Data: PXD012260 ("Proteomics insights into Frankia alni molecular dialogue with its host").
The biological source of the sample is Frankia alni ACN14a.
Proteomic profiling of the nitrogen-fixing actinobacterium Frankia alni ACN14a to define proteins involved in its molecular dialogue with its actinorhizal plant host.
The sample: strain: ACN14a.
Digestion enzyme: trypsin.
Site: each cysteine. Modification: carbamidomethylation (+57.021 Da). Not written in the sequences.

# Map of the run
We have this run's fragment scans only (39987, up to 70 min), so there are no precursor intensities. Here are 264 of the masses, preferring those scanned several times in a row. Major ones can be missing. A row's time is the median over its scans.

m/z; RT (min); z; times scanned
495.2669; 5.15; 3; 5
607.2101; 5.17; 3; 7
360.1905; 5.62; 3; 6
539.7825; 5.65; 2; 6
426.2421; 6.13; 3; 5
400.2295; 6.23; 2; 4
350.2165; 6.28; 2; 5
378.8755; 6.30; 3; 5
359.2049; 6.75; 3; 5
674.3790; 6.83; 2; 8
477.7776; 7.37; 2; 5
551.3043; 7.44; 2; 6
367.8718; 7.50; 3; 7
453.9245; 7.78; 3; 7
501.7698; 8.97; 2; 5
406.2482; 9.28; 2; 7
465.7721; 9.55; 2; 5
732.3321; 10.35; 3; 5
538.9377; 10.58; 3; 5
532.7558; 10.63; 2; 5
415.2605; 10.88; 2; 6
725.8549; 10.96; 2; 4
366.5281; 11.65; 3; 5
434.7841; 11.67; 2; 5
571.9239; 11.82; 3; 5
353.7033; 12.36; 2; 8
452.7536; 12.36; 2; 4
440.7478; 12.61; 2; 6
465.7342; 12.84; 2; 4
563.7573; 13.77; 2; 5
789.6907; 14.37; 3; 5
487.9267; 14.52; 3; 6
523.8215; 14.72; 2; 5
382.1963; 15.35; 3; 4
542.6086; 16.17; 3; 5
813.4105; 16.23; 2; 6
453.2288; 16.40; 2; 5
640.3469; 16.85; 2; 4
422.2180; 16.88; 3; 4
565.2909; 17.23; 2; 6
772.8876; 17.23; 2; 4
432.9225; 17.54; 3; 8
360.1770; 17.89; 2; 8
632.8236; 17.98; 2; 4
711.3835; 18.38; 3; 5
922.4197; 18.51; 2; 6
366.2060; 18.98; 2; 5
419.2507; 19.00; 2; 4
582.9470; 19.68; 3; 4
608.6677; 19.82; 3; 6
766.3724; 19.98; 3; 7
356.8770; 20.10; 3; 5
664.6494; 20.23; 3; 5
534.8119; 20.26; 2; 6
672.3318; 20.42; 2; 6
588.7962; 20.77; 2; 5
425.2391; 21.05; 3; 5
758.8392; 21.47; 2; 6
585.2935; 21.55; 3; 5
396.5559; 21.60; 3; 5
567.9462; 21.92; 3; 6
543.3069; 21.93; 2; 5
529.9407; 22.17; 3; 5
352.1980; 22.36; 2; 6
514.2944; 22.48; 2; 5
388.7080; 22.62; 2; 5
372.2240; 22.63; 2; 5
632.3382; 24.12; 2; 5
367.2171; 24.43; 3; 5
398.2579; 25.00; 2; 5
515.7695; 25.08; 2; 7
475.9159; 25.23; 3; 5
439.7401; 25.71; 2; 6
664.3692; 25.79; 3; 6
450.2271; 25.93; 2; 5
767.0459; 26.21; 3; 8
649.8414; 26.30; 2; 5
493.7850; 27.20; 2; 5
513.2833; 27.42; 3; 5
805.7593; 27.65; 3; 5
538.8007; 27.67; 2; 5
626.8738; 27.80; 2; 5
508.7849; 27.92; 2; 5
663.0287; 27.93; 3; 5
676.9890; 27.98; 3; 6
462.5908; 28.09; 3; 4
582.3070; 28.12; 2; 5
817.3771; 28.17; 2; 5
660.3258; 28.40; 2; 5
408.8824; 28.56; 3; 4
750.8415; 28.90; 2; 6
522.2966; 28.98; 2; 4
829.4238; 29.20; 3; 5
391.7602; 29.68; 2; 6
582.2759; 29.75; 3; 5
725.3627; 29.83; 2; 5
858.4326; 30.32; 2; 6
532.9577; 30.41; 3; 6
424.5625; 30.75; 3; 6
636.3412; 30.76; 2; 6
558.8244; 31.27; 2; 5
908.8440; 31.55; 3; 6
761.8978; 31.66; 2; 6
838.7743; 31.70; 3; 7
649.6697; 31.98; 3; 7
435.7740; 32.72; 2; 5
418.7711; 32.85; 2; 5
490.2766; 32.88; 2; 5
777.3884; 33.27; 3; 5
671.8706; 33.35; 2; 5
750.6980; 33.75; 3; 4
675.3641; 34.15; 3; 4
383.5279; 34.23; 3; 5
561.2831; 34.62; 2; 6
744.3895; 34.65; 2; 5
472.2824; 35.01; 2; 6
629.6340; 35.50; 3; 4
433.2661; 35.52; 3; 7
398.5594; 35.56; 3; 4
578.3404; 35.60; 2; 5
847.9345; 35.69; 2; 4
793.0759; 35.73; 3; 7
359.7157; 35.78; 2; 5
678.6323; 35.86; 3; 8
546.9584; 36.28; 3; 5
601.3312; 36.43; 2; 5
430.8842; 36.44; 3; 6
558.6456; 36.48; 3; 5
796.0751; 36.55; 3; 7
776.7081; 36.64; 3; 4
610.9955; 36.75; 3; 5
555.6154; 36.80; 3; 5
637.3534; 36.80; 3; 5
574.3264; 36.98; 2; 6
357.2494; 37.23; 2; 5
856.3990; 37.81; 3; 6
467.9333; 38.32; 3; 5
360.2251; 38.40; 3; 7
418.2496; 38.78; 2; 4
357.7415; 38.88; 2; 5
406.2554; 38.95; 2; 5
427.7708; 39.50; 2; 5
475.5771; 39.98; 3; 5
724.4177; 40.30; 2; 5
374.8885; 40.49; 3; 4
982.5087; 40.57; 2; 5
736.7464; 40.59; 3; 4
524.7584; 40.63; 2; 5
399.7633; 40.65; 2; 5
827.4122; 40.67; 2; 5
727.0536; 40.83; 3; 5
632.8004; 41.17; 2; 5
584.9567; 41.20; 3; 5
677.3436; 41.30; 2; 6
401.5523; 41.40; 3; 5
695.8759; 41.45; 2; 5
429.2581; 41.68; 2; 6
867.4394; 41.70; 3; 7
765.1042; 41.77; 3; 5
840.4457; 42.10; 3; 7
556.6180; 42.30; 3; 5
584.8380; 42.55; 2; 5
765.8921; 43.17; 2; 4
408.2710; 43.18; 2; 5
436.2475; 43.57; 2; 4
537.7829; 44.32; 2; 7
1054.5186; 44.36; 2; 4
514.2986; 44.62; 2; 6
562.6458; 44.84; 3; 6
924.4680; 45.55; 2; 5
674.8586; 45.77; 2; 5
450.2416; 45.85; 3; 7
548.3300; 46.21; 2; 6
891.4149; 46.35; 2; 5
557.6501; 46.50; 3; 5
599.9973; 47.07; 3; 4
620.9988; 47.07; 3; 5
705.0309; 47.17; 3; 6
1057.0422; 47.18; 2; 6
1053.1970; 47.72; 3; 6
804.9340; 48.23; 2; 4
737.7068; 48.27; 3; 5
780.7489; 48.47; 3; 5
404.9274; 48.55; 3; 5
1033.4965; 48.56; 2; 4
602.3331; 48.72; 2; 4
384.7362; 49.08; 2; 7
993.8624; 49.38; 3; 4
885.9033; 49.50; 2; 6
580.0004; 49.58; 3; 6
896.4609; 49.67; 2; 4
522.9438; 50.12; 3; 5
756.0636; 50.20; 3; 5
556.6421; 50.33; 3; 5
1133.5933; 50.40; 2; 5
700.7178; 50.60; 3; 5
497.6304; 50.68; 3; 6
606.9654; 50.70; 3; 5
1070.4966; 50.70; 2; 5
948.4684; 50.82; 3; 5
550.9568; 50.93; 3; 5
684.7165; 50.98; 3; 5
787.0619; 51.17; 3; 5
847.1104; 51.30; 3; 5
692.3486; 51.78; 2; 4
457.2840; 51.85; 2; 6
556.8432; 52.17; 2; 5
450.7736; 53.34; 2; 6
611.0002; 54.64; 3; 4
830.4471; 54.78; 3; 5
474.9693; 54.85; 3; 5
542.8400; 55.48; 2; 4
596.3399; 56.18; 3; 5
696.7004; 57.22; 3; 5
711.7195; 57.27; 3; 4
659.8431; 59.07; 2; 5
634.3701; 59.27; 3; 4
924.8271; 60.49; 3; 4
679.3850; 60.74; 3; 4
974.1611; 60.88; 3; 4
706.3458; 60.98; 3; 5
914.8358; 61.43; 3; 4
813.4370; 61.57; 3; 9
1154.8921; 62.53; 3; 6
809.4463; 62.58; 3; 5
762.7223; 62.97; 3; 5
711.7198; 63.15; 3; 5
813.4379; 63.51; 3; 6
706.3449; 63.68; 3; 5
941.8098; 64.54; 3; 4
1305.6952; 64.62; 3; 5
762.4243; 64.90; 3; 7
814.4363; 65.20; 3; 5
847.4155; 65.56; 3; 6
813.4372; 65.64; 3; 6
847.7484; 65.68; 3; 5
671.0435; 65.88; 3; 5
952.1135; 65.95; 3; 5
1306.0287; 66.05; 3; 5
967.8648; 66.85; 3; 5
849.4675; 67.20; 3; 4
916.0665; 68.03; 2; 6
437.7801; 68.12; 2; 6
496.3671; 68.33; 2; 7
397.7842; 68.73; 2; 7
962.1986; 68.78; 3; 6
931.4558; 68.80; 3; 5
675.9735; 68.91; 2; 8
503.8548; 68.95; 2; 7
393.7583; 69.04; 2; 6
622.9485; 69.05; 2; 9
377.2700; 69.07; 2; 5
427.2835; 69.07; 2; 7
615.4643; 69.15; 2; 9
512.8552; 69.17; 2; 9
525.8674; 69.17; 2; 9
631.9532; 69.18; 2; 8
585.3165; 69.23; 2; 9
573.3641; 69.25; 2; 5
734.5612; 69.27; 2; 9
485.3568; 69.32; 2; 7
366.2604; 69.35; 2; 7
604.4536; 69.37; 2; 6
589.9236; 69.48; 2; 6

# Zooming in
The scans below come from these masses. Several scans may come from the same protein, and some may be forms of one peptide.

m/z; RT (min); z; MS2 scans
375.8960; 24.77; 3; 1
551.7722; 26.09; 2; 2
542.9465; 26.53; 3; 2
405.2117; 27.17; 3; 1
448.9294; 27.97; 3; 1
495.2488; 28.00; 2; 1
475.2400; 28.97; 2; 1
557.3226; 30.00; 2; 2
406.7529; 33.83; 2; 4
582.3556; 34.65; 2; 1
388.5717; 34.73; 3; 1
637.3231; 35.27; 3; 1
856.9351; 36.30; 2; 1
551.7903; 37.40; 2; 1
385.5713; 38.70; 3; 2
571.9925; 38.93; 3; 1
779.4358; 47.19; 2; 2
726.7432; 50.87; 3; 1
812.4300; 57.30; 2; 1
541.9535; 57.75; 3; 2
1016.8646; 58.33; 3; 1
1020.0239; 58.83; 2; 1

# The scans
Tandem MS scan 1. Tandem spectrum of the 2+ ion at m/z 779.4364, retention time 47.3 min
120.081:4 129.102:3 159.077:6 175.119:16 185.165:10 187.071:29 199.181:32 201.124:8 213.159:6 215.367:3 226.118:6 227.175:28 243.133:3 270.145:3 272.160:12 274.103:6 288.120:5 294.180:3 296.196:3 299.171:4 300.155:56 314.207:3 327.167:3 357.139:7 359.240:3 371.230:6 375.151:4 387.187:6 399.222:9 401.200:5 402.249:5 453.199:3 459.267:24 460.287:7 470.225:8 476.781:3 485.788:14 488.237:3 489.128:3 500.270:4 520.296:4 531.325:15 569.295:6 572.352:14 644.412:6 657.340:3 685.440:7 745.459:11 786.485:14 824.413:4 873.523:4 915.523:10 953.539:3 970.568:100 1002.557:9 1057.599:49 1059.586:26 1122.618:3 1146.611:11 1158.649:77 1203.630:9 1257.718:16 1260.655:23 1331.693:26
Annotation:
175.12 → y1
199.18 → a2
227.18 → b2
274.10 → internal GSE
299.17 → internal LAGG
375.15 → internal GSET
402.25 → y4
459.27 → y5
572.35 → y6
657.34 → y15-H2O^2+
685.44 → y7
786.49 → y8
915.52 → y9
1002.56 → y10
1059.59 → y11
1146.61 → y12
1203.63 → y13
1260.66 → y14
1331.69 → y15
Best match: LLAGGSGSETLLGGAVR
Assignment confidence: 0.99
Other candidates: none found
Source protein: Zinc protease (FRAAL5752, Q0RDT2)
Looks chimeric with: GEIVTSPQTIATAIR [z=2] - b2 187.07, b3 300.16, y3 359.24, b4 399.22, y4 460.29, b5 500.27, y5 531.33, y6 644.41, y7 745.46, y9 970.57, y10 1057.60, y11 1158.65, y12 1257.72

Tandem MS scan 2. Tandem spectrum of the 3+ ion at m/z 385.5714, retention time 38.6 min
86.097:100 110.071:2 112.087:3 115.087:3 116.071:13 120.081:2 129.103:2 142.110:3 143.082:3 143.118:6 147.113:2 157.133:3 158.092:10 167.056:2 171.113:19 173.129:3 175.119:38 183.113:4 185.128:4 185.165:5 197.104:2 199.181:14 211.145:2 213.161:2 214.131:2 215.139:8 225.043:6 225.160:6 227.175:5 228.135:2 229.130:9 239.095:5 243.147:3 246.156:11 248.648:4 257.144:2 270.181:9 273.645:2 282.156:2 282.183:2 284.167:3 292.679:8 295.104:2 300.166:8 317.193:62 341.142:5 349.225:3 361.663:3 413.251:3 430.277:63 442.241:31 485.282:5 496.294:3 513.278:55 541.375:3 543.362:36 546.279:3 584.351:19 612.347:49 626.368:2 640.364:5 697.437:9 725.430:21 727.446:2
Annotation:
86.10 → imm. L/I
112.09 → imm. R-NH3
115.09 → internal AA-CO
143.08 → internal AA
143.12 → internal AV-CO
157.13 → internal IA-CO
158.09 → y1-NH3
171.11 → internal AV
175.12 → y1
185.13 → internal IA
185.17 → internal VL-CO
197.10 → b2-NH3
199.18 → internal LI-CO
213.16 → internal VL
214.13 → b2
227.18 → internal LI
229.13 → y2-NH3
246.16 → y2
257.14 → b5^2+
300.17 → y3-NH3
317.19 → y3
413.25 → y4-NH3
430.28 → y4
442.24 → b4
485.28 → a5
513.28 → b5
543.36 → y5
584.35 → a6
612.35 → b6
697.44 → a7
725.43 → b7
Best match: GRLDAVLIAAR
Assignment confidence: 0.99
Other candidates: none found
Source protein: FMNH2-utilizing oxygenase (FRAAL4885, Q0RG63)

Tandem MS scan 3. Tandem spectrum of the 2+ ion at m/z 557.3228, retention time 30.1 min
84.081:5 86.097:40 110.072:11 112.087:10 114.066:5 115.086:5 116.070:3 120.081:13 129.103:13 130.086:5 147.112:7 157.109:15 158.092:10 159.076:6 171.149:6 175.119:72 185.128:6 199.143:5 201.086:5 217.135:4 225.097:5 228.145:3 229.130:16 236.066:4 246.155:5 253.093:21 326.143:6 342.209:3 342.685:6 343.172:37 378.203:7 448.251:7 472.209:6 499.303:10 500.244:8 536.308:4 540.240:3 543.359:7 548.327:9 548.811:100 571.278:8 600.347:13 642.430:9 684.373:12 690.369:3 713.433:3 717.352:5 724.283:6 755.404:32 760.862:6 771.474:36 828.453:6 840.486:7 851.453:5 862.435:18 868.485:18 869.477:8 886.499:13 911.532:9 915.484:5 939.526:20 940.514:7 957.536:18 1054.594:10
Annotation:
86.10 → imm. L/I
112.09 → imm. R-NH3
157.11 → y1-H2O
158.09 → y1-NH3
175.12 → y1
185.13 → internal LA
228.15 → b2
229.13 → y2-NH3
246.16 → y2
326.14 → b3-NH3
342.21 → y3-NH3
342.69 → b6^2+
343.17 → b3
378.20 → b7^2+
472.21 → b4
543.36 → y5
548.33 → parent-H2O^2+
548.81 → parent-NH3^2+
571.28 → b5
642.43 → y6
684.37 → b6
755.40 → b7
771.47 → y7
851.45 → b8-NH3
868.49 → b8
869.48 → y8-NH3
886.50 → y8
911.53 → a9
939.53 → b9
940.51 → y9-NH3
957.54 → y9
Best match: RADEVLAIAR
Assignment confidence: 0.99
Other candidates: none found
Source protein: Zinc protease (FRAAL5752, Q0RDT2)

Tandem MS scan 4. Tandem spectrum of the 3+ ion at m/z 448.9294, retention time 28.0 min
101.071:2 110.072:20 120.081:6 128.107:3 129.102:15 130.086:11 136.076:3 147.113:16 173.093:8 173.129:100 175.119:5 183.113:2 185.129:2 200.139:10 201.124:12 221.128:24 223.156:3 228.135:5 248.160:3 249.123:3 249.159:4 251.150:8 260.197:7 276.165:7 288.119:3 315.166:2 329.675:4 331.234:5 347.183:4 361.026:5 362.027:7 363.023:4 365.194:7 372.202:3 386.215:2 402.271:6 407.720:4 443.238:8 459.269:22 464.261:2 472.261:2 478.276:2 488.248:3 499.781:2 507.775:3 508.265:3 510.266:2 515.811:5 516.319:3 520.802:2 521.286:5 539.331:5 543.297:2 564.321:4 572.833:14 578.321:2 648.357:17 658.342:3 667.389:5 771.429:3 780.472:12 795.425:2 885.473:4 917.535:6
Annotation:
101.07 → imm. Q
110.07 → imm. H
129.10 → y1-H2O
130.09 → y1-NH3
147.11 → y1
173.13 → a2
183.11 → b2-H2O
185.13 → internal AL
200.14 → internal LN-CO
201.12 → b2
223.16 → internal LH-CO
228.14 → internal LN
251.15 → internal LH
260.20 → y2
315.17 → b3
331.23 → y3
365.19 → internal NLH
402.27 → y4
459.27 → y8^2+
472.26 → b8^2+
478.28 → internal LNLH
507.78 → b9^2+
515.81 → y9^2+
539.33 → y5
543.30 → b10^2+
564.32 → y10-NH3^2+
572.83 → y10^2+
667.39 → y6
780.47 → y7
917.54 → y8
Best match: SLNLHLQHAALK
Assignment confidence: 0.99
Other candidates: none found
Source protein: Enoyl-CoA hydratase (FRAAL5483, Q0REJ3)

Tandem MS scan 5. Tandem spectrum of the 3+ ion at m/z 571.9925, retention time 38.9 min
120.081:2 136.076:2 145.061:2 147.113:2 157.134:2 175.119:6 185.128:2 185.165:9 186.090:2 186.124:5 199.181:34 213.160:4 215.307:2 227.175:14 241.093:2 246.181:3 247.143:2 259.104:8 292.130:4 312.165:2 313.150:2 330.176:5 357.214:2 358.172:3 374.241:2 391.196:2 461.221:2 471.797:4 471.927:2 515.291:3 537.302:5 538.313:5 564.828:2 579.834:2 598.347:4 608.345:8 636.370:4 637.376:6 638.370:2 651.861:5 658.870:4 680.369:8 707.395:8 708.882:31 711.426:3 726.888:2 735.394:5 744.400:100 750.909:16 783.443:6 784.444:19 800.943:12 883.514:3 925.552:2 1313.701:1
Annotation:
157.13 → internal LA-CO
175.12 → y1
185.13 → internal LA
199.18 → a2
227.18 → b2
471.80 → y9^2+
579.83 → y11^2+
598.35 → y6-NH3
608.35 → y12^2+
651.86 → y13^2+
680.37 → y14^2+
708.88 → y15^2+
711.43 → y7-NH3
735.39 → y16-H2O^2+
744.40 → y16^2+
800.94 → y17^2+
925.55 → y9-NH3
Best match: LLAGGSGSETLLGGAVRR
Assignment confidence: 0.99
Other candidates: none found
Source protein: Zinc protease (FRAAL5752, Q0RDT2)
Looks chimeric with: GSNVFVYQVK [z=2] - b2 145.06, y1 147.11, y2 246.18, b3 259.10, b4 358.17, y3 374.24, y4 537.30, y5 636.37, y6 783.44

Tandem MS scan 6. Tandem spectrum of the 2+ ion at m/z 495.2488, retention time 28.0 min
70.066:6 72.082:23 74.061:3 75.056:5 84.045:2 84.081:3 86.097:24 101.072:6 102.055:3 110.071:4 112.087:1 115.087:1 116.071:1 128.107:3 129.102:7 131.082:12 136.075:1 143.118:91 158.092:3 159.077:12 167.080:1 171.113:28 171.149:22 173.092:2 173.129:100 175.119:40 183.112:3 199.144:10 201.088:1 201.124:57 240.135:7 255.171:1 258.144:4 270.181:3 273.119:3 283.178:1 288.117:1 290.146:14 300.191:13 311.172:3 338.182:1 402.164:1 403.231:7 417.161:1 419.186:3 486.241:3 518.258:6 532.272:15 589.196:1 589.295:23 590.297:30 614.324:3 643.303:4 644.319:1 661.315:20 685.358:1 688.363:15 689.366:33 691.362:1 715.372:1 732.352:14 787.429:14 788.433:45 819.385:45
Annotation:
84.05 → imm. E-H2O
86.10 → imm. L/I
102.06 → imm. E
112.09 → imm. R-NH3
143.12 → a2
158.09 → y1-NH3
171.11 → b2
175.12 → y1
240.14 → b3-H2O
258.14 → b3
273.12 → y2-NH3
288.12 → internal SAE
290.15 → y2
311.17 → b4-H2O
403.23 → y3
417.16 → internal SAEE
486.24 → parent-H2O^2+
532.27 → y4
643.30 → y5-H2O
661.32 → y5
732.35 → y6
819.39 → y7
Best match: GISAEELDR
Assignment confidence: 0.99
Other candidates: none found
Source protein: Zinc protease (FRAAL5752, Q0RDT2)
Looks chimeric with: TVVVAVEDR [z=2] - b2 201.12, b3 300.19, y3 419.19, y4 518.26, y5 589.30, y6 688.36, y7 787.43

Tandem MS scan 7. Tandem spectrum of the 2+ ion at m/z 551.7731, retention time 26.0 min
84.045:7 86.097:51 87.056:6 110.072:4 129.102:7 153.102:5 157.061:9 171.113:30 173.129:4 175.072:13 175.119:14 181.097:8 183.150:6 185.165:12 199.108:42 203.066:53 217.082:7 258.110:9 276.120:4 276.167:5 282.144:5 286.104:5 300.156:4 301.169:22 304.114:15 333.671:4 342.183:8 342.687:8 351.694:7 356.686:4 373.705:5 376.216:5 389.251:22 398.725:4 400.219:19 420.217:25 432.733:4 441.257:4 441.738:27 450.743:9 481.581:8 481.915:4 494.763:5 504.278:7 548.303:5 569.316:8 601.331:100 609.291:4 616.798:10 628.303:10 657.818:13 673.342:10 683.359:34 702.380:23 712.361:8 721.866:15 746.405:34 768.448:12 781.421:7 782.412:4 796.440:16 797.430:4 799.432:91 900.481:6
Annotation:
86.10 → imm. L/I
171.11 → internal TP-CO
175.07 → a2
175.12 → y1
181.10 → internal TP-H2O
199.11 → internal TP
203.07 → b2
217.08 → internal DT
276.12 → a3
276.17 → y2
282.14 → internal TPT-H2O
286.10 → b3-H2O
300.16 → internal TPT
301.17 → y5^2+
304.11 → b3
342.69 → y6-H2O^2+
351.69 → y6^2+
389.25 → y3
400.22 → y7^2+
441.74 → y8-H2O^2+
450.74 → y8^2+
504.28 → y4
601.33 → y5
702.38 → y6
781.42 → y7-H2O
782.41 → y7-NH3
799.43 → y7
900.48 → y8
Best match: SDTPTPDLTR
Assignment confidence: 0.99
Other candidates: none found
Source protein: Zinc protease (FRAAL5752, Q0RDT2)

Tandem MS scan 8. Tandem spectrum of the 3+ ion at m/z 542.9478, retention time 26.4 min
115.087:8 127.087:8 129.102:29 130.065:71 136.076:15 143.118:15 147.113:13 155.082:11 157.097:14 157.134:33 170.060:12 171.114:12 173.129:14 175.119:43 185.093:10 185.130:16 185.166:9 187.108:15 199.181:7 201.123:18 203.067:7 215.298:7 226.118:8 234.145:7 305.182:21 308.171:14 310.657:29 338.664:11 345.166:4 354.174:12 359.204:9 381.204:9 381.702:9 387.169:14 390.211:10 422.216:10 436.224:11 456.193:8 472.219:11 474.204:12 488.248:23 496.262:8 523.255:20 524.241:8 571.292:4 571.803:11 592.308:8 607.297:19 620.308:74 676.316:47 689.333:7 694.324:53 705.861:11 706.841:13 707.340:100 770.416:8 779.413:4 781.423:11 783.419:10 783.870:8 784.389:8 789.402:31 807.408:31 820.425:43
Annotation:
129.10 → y1-H2O
143.12 → a2
147.11 → y1
157.10 → internal SP-CO
171.11 → b2
173.13 → internal SL-CO
185.09 → internal SP
201.12 → internal SL
234.15 → y2
305.18 → y3
308.17 → b3
310.66 → y6^2+
338.66 → b7-H2O^2+
345.17 → y7-H2O^2+
354.17 → y7^2+
387.17 → internal PSMA
422.22 → b4
436.22 → y4
474.20 → internal PSMAS
523.26 → y5
607.30 → b6
620.31 → y6
676.32 → b7-H2O
689.33 → y7-H2O
694.32 → b7
707.34 → y7
779.41 → a8
789.40 → b8-H2O
807.41 → b8
820.43 → y8
Best match: AVHNGQSLISPSMASK
Assignment confidence: 0.99
Other candidates: none found
Source protein: Two-component system response regulator (FRAAL1751, Q0RPX6)

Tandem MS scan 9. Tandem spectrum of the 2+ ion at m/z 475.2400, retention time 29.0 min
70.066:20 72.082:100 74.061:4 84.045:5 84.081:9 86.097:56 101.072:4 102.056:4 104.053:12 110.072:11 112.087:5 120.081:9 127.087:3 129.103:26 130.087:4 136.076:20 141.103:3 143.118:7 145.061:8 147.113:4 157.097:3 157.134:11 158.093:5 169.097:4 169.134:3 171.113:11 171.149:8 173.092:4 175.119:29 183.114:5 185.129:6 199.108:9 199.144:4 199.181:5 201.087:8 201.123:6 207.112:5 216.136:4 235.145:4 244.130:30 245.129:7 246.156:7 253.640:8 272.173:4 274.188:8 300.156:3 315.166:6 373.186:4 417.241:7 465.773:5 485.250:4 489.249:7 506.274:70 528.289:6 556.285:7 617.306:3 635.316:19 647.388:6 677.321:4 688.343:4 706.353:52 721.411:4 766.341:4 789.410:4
Annotation:
70.07 → imm. P
72.08 → imm. V
84.05 → imm. E-H2O
102.06 → imm. E
112.09 → imm. R-NH3
120.08 → imm. F
129.10 → internal GV-CO
143.12 → internal VA-CO
145.06 → b2
157.10 → internal GV
158.09 → y1-NH3
171.11 → internal VA
173.09 → internal AE-CO
175.12 → y1
201.09 → internal AE
216.14 → a3
244.13 → b3
245.13 → internal PF
253.64 → y4^2+
300.16 → internal VAE
315.17 → b4
489.25 → y4-NH3
506.27 → y4
617.31 → y5-H2O
635.32 → y5
706.35 → y6
Best match: SGVAEPFSR
Assignment confidence: 0.99
Other candidates: none found
Source protein: Transcriptional repressor NrdR (nrdR, Q0RDY4)

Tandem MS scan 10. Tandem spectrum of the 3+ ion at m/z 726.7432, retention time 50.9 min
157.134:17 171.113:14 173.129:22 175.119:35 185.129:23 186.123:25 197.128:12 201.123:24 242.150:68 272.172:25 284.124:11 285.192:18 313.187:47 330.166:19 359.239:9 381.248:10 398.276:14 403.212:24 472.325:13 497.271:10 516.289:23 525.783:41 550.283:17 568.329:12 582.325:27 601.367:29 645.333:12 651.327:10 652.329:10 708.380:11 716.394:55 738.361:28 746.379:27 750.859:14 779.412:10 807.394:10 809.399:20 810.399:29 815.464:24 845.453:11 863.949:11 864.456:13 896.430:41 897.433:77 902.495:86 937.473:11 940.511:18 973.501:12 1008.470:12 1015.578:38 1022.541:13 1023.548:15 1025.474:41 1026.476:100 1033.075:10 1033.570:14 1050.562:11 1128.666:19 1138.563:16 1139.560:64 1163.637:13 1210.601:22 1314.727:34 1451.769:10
Annotation:
171.11 → b2
175.12 → y1
330.17 → internal SEL
359.24 → y3
472.33 → y4
497.27 → b5-H2O
525.78 → b10^2+
582.33 → b11^2+
601.37 → y5
716.39 → y6
815.46 → y7
902.50 → y8
940.51 → y17^2+
1015.58 → y9
1033.08 → y19^2+
1033.57 → y19^2+ isotope
1050.56 → b10
1128.67 → y10
1163.64 → b11
1314.73 → y12
Best match: LGKSELVHGELLSVDEIIAR
Assignment confidence: 0.99
Other candidates: none found
Source protein: Zinc protease (FRAAL5752, Q0RDT2)

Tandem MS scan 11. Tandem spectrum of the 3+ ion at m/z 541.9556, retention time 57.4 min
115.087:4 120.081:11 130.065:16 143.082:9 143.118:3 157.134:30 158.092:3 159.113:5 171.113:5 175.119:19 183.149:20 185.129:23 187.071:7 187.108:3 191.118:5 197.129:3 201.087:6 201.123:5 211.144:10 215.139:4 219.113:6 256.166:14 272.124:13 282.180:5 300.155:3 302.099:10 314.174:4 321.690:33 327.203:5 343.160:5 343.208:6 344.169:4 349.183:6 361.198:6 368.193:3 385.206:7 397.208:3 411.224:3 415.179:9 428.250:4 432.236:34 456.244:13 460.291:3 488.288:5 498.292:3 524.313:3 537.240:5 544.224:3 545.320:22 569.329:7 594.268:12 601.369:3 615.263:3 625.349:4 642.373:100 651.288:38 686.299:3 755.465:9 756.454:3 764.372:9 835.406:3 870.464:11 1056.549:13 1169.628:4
Annotation:
120.08 → imm. F
158.09 → y1-NH3
175.12 → y1
191.12 → a2
219.11 → b2
349.18 → y3
460.29 → a5
488.29 → b5
537.24 → y5
594.27 → y6
601.37 → b6
651.29 → y7
764.37 → y8
835.41 → y9
Best match: FALGVLSTALGGGMSSR
Assignment confidence: 0.99
Other candidates: none found
Source protein: Zinc protease (FRAAL5752, Q0RDT2)

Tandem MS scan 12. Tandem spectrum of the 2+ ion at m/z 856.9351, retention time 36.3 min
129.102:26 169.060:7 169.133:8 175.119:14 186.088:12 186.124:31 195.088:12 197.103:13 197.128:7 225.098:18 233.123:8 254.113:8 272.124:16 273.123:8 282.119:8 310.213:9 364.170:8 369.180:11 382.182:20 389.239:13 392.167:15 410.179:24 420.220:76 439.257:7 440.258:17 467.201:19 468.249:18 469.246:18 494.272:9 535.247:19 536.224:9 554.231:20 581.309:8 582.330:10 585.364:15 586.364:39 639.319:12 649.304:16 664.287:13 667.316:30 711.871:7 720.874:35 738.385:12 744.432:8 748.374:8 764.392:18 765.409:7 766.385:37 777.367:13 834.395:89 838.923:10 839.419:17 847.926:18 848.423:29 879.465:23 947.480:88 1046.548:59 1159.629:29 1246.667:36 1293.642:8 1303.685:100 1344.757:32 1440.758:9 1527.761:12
Annotation:
169.06 → b2-NH3
175.12 → y1
186.09 → b2
195.09 → internal HG
197.10 → internal SH-CO
225.10 → internal SH
273.12 → b3
282.12 → internal SHG
382.18 → a4
392.17 → b4-H2O
410.18 → b4
420.22 → y4
467.20 → b5
535.25 → y5
536.22 → b6-H2O
554.23 → b6
639.32 → a7
649.30 → b7-H2O
664.29 → y6
667.32 → b7
711.87 → y14-H2O^2+
720.87 → y14^2+
738.39 → a8
748.37 → b8-H2O
764.39 → y15^2+
766.39 → b8
777.37 → y7
834.40 → y8
847.93 → parent-H2O^2+
848.42 → parent-NH3^2+
879.47 → b9
947.48 → y9
1046.55 → y10
1159.63 → y11
1246.67 → y12
1293.64 → b13
1303.69 → y13
1440.76 → y14
1527.76 → y15
Best match: GQSHGSLVLGLEDTGSR
Assignment confidence: 0.99
Other candidates: none found
Source protein: Zinc protease (FRAAL5752, Q0RDT2)

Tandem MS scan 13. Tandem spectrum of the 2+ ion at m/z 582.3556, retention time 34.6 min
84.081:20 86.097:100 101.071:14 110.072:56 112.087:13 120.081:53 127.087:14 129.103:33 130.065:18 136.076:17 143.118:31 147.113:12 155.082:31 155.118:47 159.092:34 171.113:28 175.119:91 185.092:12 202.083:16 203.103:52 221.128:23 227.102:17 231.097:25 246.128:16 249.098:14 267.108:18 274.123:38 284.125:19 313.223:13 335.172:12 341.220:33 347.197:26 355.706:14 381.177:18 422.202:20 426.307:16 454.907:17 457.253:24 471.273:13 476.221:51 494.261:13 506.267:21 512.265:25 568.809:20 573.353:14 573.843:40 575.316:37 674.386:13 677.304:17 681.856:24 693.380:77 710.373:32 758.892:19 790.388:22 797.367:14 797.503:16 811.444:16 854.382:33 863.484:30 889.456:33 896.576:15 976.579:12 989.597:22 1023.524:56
Annotation:
86.10 → imm. L/I
112.09 → imm. R-NH3
143.12 → a2
171.11 → b2
175.12 → y1
313.22 → a4
341.22 → b4
347.20 → y6-NH3^2+
355.71 → y6^2+
457.25 → y4
573.35 → parent-H2O^2+
573.84 → parent-NH3^2+
693.38 → y6-NH3
863.48 → y8-NH3
976.58 → y9-NH3
989.60 → b10
Best match: GLLGLPRPANR
Assignment confidence: 0.98
Other candidates: none found
Source protein: FMNH2-utilizing oxygenase (FRAAL4885, Q0RG63)
Looks chimeric with: TEPGPELPDHVVEATR [z=3] - b2 231.10, y5 575.32, y6 674.39, y7 811.44, y9 1023.52

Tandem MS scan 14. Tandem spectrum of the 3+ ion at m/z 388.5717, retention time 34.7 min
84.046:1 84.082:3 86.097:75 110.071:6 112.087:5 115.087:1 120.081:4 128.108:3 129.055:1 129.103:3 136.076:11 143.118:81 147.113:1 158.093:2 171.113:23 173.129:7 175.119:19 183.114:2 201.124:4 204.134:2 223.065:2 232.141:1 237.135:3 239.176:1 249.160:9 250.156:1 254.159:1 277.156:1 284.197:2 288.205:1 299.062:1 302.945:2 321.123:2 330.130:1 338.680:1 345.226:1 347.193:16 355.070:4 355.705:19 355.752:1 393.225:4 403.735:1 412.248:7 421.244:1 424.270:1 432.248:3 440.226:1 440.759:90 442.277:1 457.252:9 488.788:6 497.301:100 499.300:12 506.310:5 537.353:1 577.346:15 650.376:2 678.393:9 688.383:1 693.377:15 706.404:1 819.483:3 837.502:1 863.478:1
Same neutral mass as scan 13, at another charge and at about the same time. The peaks in common include scan 13's b2, y1, y4 and y6^2+.
Annotation:
86.10 → imm. L/I
112.09 → imm. R-NH3
143.12 → a2
158.09 → y1-NH3
171.11 → b2
175.12 → y1
254.16 → internal PR
284.20 → b3
345.23 → b7-H2O^2+
347.19 → y6-NH3^2+
355.71 → y6^2+
403.74 → y7-NH3^2+
412.25 → y7^2+
424.27 → internal GLPR
432.25 → y8-NH3^2+
440.23 → y4-NH3
440.76 → y8^2+
457.25 → y4
488.79 → y9-NH3^2+
497.30 → y9^2+
693.38 → y6-NH3
863.48 → y8-NH3
Best match: GLLGLPRPANR
Assignment confidence: 0.99
Other candidates: none found
Source protein: FMNH2-utilizing oxygenase (FRAAL4885, Q0RG63)
Looks chimeric with: VTALFAR [z=2] - b2 201.12, y3 393.23, y4 506.31, y5 577.35, y6 678.39

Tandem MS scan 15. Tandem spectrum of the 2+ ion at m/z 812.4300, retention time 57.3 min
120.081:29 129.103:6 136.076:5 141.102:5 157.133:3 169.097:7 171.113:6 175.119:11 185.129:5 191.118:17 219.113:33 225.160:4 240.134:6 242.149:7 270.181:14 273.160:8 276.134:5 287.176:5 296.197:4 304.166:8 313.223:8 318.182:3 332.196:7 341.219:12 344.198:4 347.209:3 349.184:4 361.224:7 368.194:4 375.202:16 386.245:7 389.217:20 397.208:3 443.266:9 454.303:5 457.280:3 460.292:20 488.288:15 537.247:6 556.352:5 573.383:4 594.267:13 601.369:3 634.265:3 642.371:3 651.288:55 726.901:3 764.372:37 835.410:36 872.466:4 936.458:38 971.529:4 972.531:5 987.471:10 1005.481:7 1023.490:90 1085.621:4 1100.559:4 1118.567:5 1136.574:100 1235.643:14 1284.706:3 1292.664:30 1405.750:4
The same neutral mass as scan 11, in a different charge state and at about the same time. The peaks in common include scan 11's b6, y1, y3, y5, y6, y7, y8 and y9.
Annotation:
120.08 → imm. F
157.13 → internal AL-CO
171.11 → internal LG
175.12 → y1
185.13 → internal AL
191.12 → a2
219.11 → b2
242.15 → internal ALG
270.18 → internal LGV
332.20 → b3
341.22 → internal ALGV
349.18 → y3
361.22 → a4
389.22 → b4
460.29 → a5
488.29 → b5
537.25 → y5
594.27 → y6
601.37 → b6
634.27 → y7-NH3
651.29 → y7
764.37 → y8
835.41 → y9
936.46 → y10
1005.48 → y11-H2O
1023.49 → y11
1118.57 → y12-H2O
1136.57 → y12
1235.64 → y13
1292.66 → y14
1405.75 → y15
Best match: FALGVLSTALGGGMSSR
Assignment confidence: 0.99
Other candidates: none found
Source protein: Zinc protease (FRAAL5752, Q0RDT2)

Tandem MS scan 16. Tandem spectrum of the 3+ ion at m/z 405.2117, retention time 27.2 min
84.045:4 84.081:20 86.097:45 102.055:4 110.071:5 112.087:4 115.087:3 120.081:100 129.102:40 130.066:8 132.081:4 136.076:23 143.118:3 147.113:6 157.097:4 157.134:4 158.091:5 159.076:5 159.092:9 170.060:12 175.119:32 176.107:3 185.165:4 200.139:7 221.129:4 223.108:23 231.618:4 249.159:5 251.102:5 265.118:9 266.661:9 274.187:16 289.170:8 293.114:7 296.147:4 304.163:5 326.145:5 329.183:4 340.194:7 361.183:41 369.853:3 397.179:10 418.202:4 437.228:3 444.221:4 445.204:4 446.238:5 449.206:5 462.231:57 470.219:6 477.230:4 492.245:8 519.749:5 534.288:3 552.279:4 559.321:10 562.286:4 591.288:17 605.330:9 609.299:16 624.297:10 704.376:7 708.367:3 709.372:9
Annotation:
84.05 → imm. E-H2O
84.08 → imm. K-NH3
86.10 → imm. L/I
102.06 → imm. E
112.09 → imm. R-NH3
120.08 → imm. F
136.08 → imm. Y
158.09 → y1-NH3
159.08 → internal TG
175.12 → y1
200.14 → b2
223.11 → y4-NH3^2+
231.62 → y4^2+
265.12 → internal EY-CO
293.11 → internal EY
296.15 → y5-H2O^2+
304.16 → y2
329.18 → b3
361.18 → y3
444.22 → y4-H2O
445.20 → y4-NH3
462.23 → y4
492.25 → b4
591.29 → y5-H2O
605.33 → b5
609.30 → y5
704.38 → y6-H2O
Best match: AKEYLFTGER
Assignment confidence: 0.99
Other candidates: none found
Source protein: Enoyl-CoA hydratase (FRAAL5483, Q0REJ3)

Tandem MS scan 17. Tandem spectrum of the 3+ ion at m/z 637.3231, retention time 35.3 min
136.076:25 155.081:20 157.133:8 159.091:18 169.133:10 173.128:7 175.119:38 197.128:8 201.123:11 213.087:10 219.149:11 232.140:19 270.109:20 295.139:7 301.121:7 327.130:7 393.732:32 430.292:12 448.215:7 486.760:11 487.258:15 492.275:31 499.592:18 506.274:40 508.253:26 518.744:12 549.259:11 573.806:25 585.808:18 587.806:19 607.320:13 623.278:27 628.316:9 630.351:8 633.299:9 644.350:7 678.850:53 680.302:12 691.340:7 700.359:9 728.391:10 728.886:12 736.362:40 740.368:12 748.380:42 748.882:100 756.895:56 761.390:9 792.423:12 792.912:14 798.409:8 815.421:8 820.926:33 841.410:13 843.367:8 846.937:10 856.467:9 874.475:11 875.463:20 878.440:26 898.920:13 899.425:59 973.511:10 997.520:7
Annotation:
136.08 → imm. Y
175.12 → y1
219.15 → a2
232.14 → y2
506.27 → b8^2+
508.25 → y4
518.74 → y8^2+
587.81 → b9^2+
623.28 → y5
633.30 → b5
644.35 → b10^2+
736.36 → y6
761.39 → b6
856.47 → b7-H2O
874.48 → b7
899.43 → y7
Best match: FVDRDKLHYIDFEGR
Assignment confidence: 0.99
Other candidates: none found
Source protein: FMNH2-utilizing oxygenase (FRAAL4885, Q0RG63)
Looks chimeric with: MKDGQDDIYYMTGESR [z=3] - y4 448.22, y5 549.26, y6 680.30, y7 843.37

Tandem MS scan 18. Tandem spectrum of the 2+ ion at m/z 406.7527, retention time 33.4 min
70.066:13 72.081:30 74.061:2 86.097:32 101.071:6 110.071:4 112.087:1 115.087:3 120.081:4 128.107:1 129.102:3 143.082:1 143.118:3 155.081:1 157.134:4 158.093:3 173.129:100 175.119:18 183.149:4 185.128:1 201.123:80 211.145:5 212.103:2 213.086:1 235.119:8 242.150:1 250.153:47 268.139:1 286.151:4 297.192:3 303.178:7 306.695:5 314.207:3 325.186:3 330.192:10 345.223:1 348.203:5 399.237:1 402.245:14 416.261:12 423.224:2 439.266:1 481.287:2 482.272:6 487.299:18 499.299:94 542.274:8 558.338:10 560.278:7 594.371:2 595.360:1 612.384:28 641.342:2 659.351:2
Annotation:
70.07 → imm. P
72.08 → imm. V
74.06 → a1
86.10 → imm. L/I
112.09 → imm. R-NH3
155.08 → internal PG
158.09 → y1-NH3
173.13 → a2
175.12 → y1
183.15 → internal LP-CO
201.12 → b2
211.15 → internal LP
212.10 → internal PGG
250.15 → y5^2+
306.70 → y6^2+
314.21 → b3
325.19 → internal LPGG
345.22 → y3
402.25 → y4
482.27 → y5-NH3
499.30 → y5
595.36 → y6-NH3
612.38 → y6
Best match: TVLPGGLR
Assignment confidence: 0.99
Other candidates: none found
Source protein: Zinc protease (FRAAL5752, Q0RDT2)
Looks chimeric with: HPLPDVAALQR [z=3] - b2 235.12, y2 303.18, b3 348.20, y3 416.26, y4 487.30, y5 558.34, b6 659.35

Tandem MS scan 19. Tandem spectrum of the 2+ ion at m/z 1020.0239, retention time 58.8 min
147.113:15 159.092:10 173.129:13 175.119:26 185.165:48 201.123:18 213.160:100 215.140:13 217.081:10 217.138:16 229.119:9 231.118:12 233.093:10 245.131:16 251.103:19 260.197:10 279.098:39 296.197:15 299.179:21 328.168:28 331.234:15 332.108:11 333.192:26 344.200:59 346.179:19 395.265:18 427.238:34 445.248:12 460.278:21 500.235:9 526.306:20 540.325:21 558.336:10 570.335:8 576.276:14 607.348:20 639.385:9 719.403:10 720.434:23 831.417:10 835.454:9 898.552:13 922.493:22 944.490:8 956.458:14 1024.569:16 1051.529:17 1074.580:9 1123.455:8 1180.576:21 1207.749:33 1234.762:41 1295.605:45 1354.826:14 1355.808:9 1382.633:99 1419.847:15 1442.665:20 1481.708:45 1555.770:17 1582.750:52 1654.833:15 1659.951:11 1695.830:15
Annotation:
147.11 → y1
173.13 → internal TV-CO
185.17 → a2
201.12 → internal TV
213.16 → b2
215.14 → internal LT
217.08 → internal ES
217.14 → internal ML-CO
229.12 → internal DL
231.12 → internal VM
245.13 → internal ML
260.20 → y2
328.17 → internal MLT-H2O
331.23 → y3
332.11 → internal SDE
344.20 → b3
346.18 → internal MLT
445.25 → internal VMLT
460.28 → y4
540.33 → b5-H2O
558.34 → b5
607.35 → y5
639.39 → b6-H2O
720.43 → y6
835.45 → y7
922.49 → y8
1051.53 → y9
1180.58 → y10
1295.61 → y11
1382.63 → y12
1481.71 → y13
1582.75 → y14
1695.83 → y15
Best match: IVMLTVSDEESDLFEAIK
Assignment confidence: 0.90
Other candidates: none found
Source protein: Two-component system response regulator (FRAAL1751, Q0RPX6)

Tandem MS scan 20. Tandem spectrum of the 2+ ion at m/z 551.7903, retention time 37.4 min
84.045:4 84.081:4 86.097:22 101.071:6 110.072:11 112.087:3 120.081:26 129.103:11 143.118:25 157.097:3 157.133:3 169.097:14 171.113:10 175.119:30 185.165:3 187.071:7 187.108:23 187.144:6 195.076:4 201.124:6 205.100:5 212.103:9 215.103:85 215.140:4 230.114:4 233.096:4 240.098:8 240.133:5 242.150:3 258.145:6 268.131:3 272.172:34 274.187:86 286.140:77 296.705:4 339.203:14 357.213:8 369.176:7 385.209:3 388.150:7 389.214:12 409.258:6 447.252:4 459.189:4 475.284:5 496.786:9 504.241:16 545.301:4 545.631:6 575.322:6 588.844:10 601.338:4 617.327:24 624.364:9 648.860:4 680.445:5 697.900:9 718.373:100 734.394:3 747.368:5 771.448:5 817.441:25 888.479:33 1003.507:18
Annotation:
86.10 → imm. L/I
112.09 → imm. R-NH3
143.12 → internal AV-CO
171.11 → internal AV
175.12 → y1
187.07 → internal DA
187.11 → a2
187.14 → internal TL-CO
201.12 → internal VT
215.10 → b2
215.14 → internal TL
258.15 → a3
268.13 → b3-H2O
274.19 → y2
286.14 → b3
357.21 → a4
385.21 → b4
389.21 → y3
504.24 → y4
617.33 → y5
718.37 → y6
817.44 → y7
888.48 → y8
1003.51 → y9
Best match: VDAVTLDDVR
Assignment confidence: 0.99
Other candidates: none found
Source protein: Zinc protease (FRAAL5752, Q0RDT2)

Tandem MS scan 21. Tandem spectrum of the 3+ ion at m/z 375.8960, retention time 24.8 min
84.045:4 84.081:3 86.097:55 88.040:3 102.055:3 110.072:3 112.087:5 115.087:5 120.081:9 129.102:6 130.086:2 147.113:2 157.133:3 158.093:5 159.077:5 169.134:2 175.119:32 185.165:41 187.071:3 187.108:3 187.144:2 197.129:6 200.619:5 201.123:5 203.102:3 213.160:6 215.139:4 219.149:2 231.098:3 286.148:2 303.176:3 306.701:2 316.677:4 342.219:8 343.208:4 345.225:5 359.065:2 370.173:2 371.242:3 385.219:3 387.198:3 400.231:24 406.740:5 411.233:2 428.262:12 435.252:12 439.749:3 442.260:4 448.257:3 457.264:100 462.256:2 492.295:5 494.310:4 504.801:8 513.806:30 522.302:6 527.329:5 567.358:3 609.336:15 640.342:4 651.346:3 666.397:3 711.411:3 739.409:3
Annotation:
84.05 → imm. E-H2O
86.10 → imm. L/I
102.06 → imm. E
112.09 → imm. R-NH3
158.09 → y1-NH3
169.13 → internal VP-CO
175.12 → y1
185.17 → a2
187.14 → internal IT-CO
197.13 → internal VP
203.10 → internal TE-CO
213.16 → b2
215.14 → internal IT
231.10 → internal TE
342.22 → y6^2+
385.22 → internal ERV
387.20 → internal TER
406.74 → y7^2+
411.23 → y4-NH3
428.26 → y4
448.26 → y8-H2O^2+
457.26 → y8^2+
504.80 → y9-H2O^2+
513.81 → y9^2+
527.33 → y5
Best match: VITERVPGVR
Assignment confidence: 0.99
Other candidates: none found
Source protein: Zinc protease (FRAAL5752, Q0RDT2)

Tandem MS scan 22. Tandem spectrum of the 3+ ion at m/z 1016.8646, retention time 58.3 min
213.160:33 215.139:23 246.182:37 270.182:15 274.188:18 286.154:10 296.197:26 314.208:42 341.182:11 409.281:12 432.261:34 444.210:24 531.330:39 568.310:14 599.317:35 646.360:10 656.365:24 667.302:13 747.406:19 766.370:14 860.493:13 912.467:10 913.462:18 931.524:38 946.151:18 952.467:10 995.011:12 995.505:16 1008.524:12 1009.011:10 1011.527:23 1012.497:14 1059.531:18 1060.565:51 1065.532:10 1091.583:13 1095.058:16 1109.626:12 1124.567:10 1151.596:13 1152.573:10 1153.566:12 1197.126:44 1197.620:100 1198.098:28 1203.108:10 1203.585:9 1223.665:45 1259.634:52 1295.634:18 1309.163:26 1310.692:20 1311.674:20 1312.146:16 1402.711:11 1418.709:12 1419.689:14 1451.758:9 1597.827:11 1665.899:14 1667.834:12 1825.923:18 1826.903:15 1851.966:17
Annotation:
213.16 → b2
215.14 → internal IT
246.18 → y2
286.15 → internal VW
296.20 → b3-H2O
314.21 → b3
341.18 → internal PDK
409.28 → b4-H2O
432.26 → y3
444.21 → internal TLND
531.33 → y4
568.31 → internal PDKLN
599.32 → y10^2+
646.36 → y5
656.37 → b6
747.41 → y6
860.49 → y7
912.47 → y24^3+
913.46 → y16^2+
931.52 → y8
946.15 → y25^3+
995.01 → b18^2+
995.51 → b18^2+ isotope
1059.53 → b19^2+
1060.57 → y9
1095.06 → b20^2+
1109.63 → b10
1151.60 → b21^2+
1197.13 → y21^2+
1197.62 → y10
1223.67 → b11
1259.63 → b23^2+
1309.16 → b24^2+
1418.71 → y25^2+
1451.76 → b13
1597.83 → y14
1667.83 → b15
1825.92 → y16
1851.97 → b17
Best match: VITLNDPDKLNPMTDALHEALTDVWVK
Assignment confidence: 0.99
Other candidates: none found
Source protein: Enoyl-CoA hydratase (FRAAL5483, Q0REJ3)

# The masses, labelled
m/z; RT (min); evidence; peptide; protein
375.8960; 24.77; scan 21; VITERVPGVR; Zinc protease (Q0RDT2)
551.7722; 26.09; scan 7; SDTPTPDLTR; Zinc protease (Q0RDT2)
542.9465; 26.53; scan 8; AVHNGQSLISPSMASK; Two-component system response regulator (Q0RPX6)
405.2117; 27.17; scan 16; AKEYLFTGER; Enoyl-CoA hydratase (Q0REJ3)
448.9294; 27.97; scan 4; SLNLHLQHAALK; Enoyl-CoA hydratase (Q0REJ3)
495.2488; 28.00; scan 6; GISAEELDR; Zinc protease (Q0RDT2)
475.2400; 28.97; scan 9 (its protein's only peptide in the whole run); SGVAEPFSR; nrdR (rests on one peptide)
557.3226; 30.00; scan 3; RADEVLAIAR; Zinc protease (Q0RDT2)
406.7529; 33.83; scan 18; TVLPGGLR; Zinc protease (Q0RDT2)
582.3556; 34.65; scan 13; GLLGLPRPANR; FMNH2-utilizing oxygenase (Q0RG63)
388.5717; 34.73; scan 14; GLLGLPRPANR; FMNH2-utilizing oxygenase (Q0RG63)
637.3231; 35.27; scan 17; FVDRDKLHYIDFEGR; FMNH2-utilizing oxygenase (Q0RG63)
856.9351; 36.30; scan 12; GQSHGSLVLGLEDTGSR; Zinc protease (Q0RDT2)
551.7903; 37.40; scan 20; VDAVTLDDVR; Zinc protease (Q0RDT2)
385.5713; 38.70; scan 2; GRLDAVLIAAR; FMNH2-utilizing oxygenase (Q0RG63)
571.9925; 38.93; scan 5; LLAGGSGSETLLGGAVRR; Zinc protease (Q0RDT2)
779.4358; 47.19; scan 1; LLAGGSGSETLLGGAVR; Zinc protease (Q0RDT2)
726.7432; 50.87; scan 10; LGKSELVHGELLSVDEIIAR; Zinc protease (Q0RDT2)
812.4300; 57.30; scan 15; FALGVLSTALGGGMSSR; Zinc protease (Q0RDT2)
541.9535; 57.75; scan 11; FALGVLSTALGGGMSSR; Zinc protease (Q0RDT2)
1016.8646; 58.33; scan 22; VITLNDPDKLNPMTDALHEALTDVWVK; Enoyl-CoA hydratase (Q0REJ3)
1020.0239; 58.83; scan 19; IVMLTVSDEESDLFEAIK; Two-component system response regulator (Q0RPX6)

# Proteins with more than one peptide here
- Scans 1, 3, 5, 6, 7, 10, 11, 12, 15, 18, 20 and 21: 11 peptides of Zinc protease (FRAAL5752, Q0RDT2). These scans cover residues 2-11, 36-71, 307-323, 361-370, 380-388, 391-407 and 411-440 of its 470 residues.
- Scans 2, 13, 14 and 17: 3 peptides of FMNH2-utilizing oxygenase (FRAAL4885, Q0RG63). These scans cover residues 90-100, 212-226 and 397-407 of its 420 residues.
- Scans 4, 16 and 22: 3 peptides of Enoyl-CoA hydratase (FRAAL5483, Q0REJ3). These scans cover residues 19-45, 162-171 and 217-228 of its 262 residues.
- Scans 8 and 19: 2 peptides of Two-component system response regulator (FRAAL1751, Q0RPX6). These scans cover residues 73-90 and 112-127 of its 213 residues.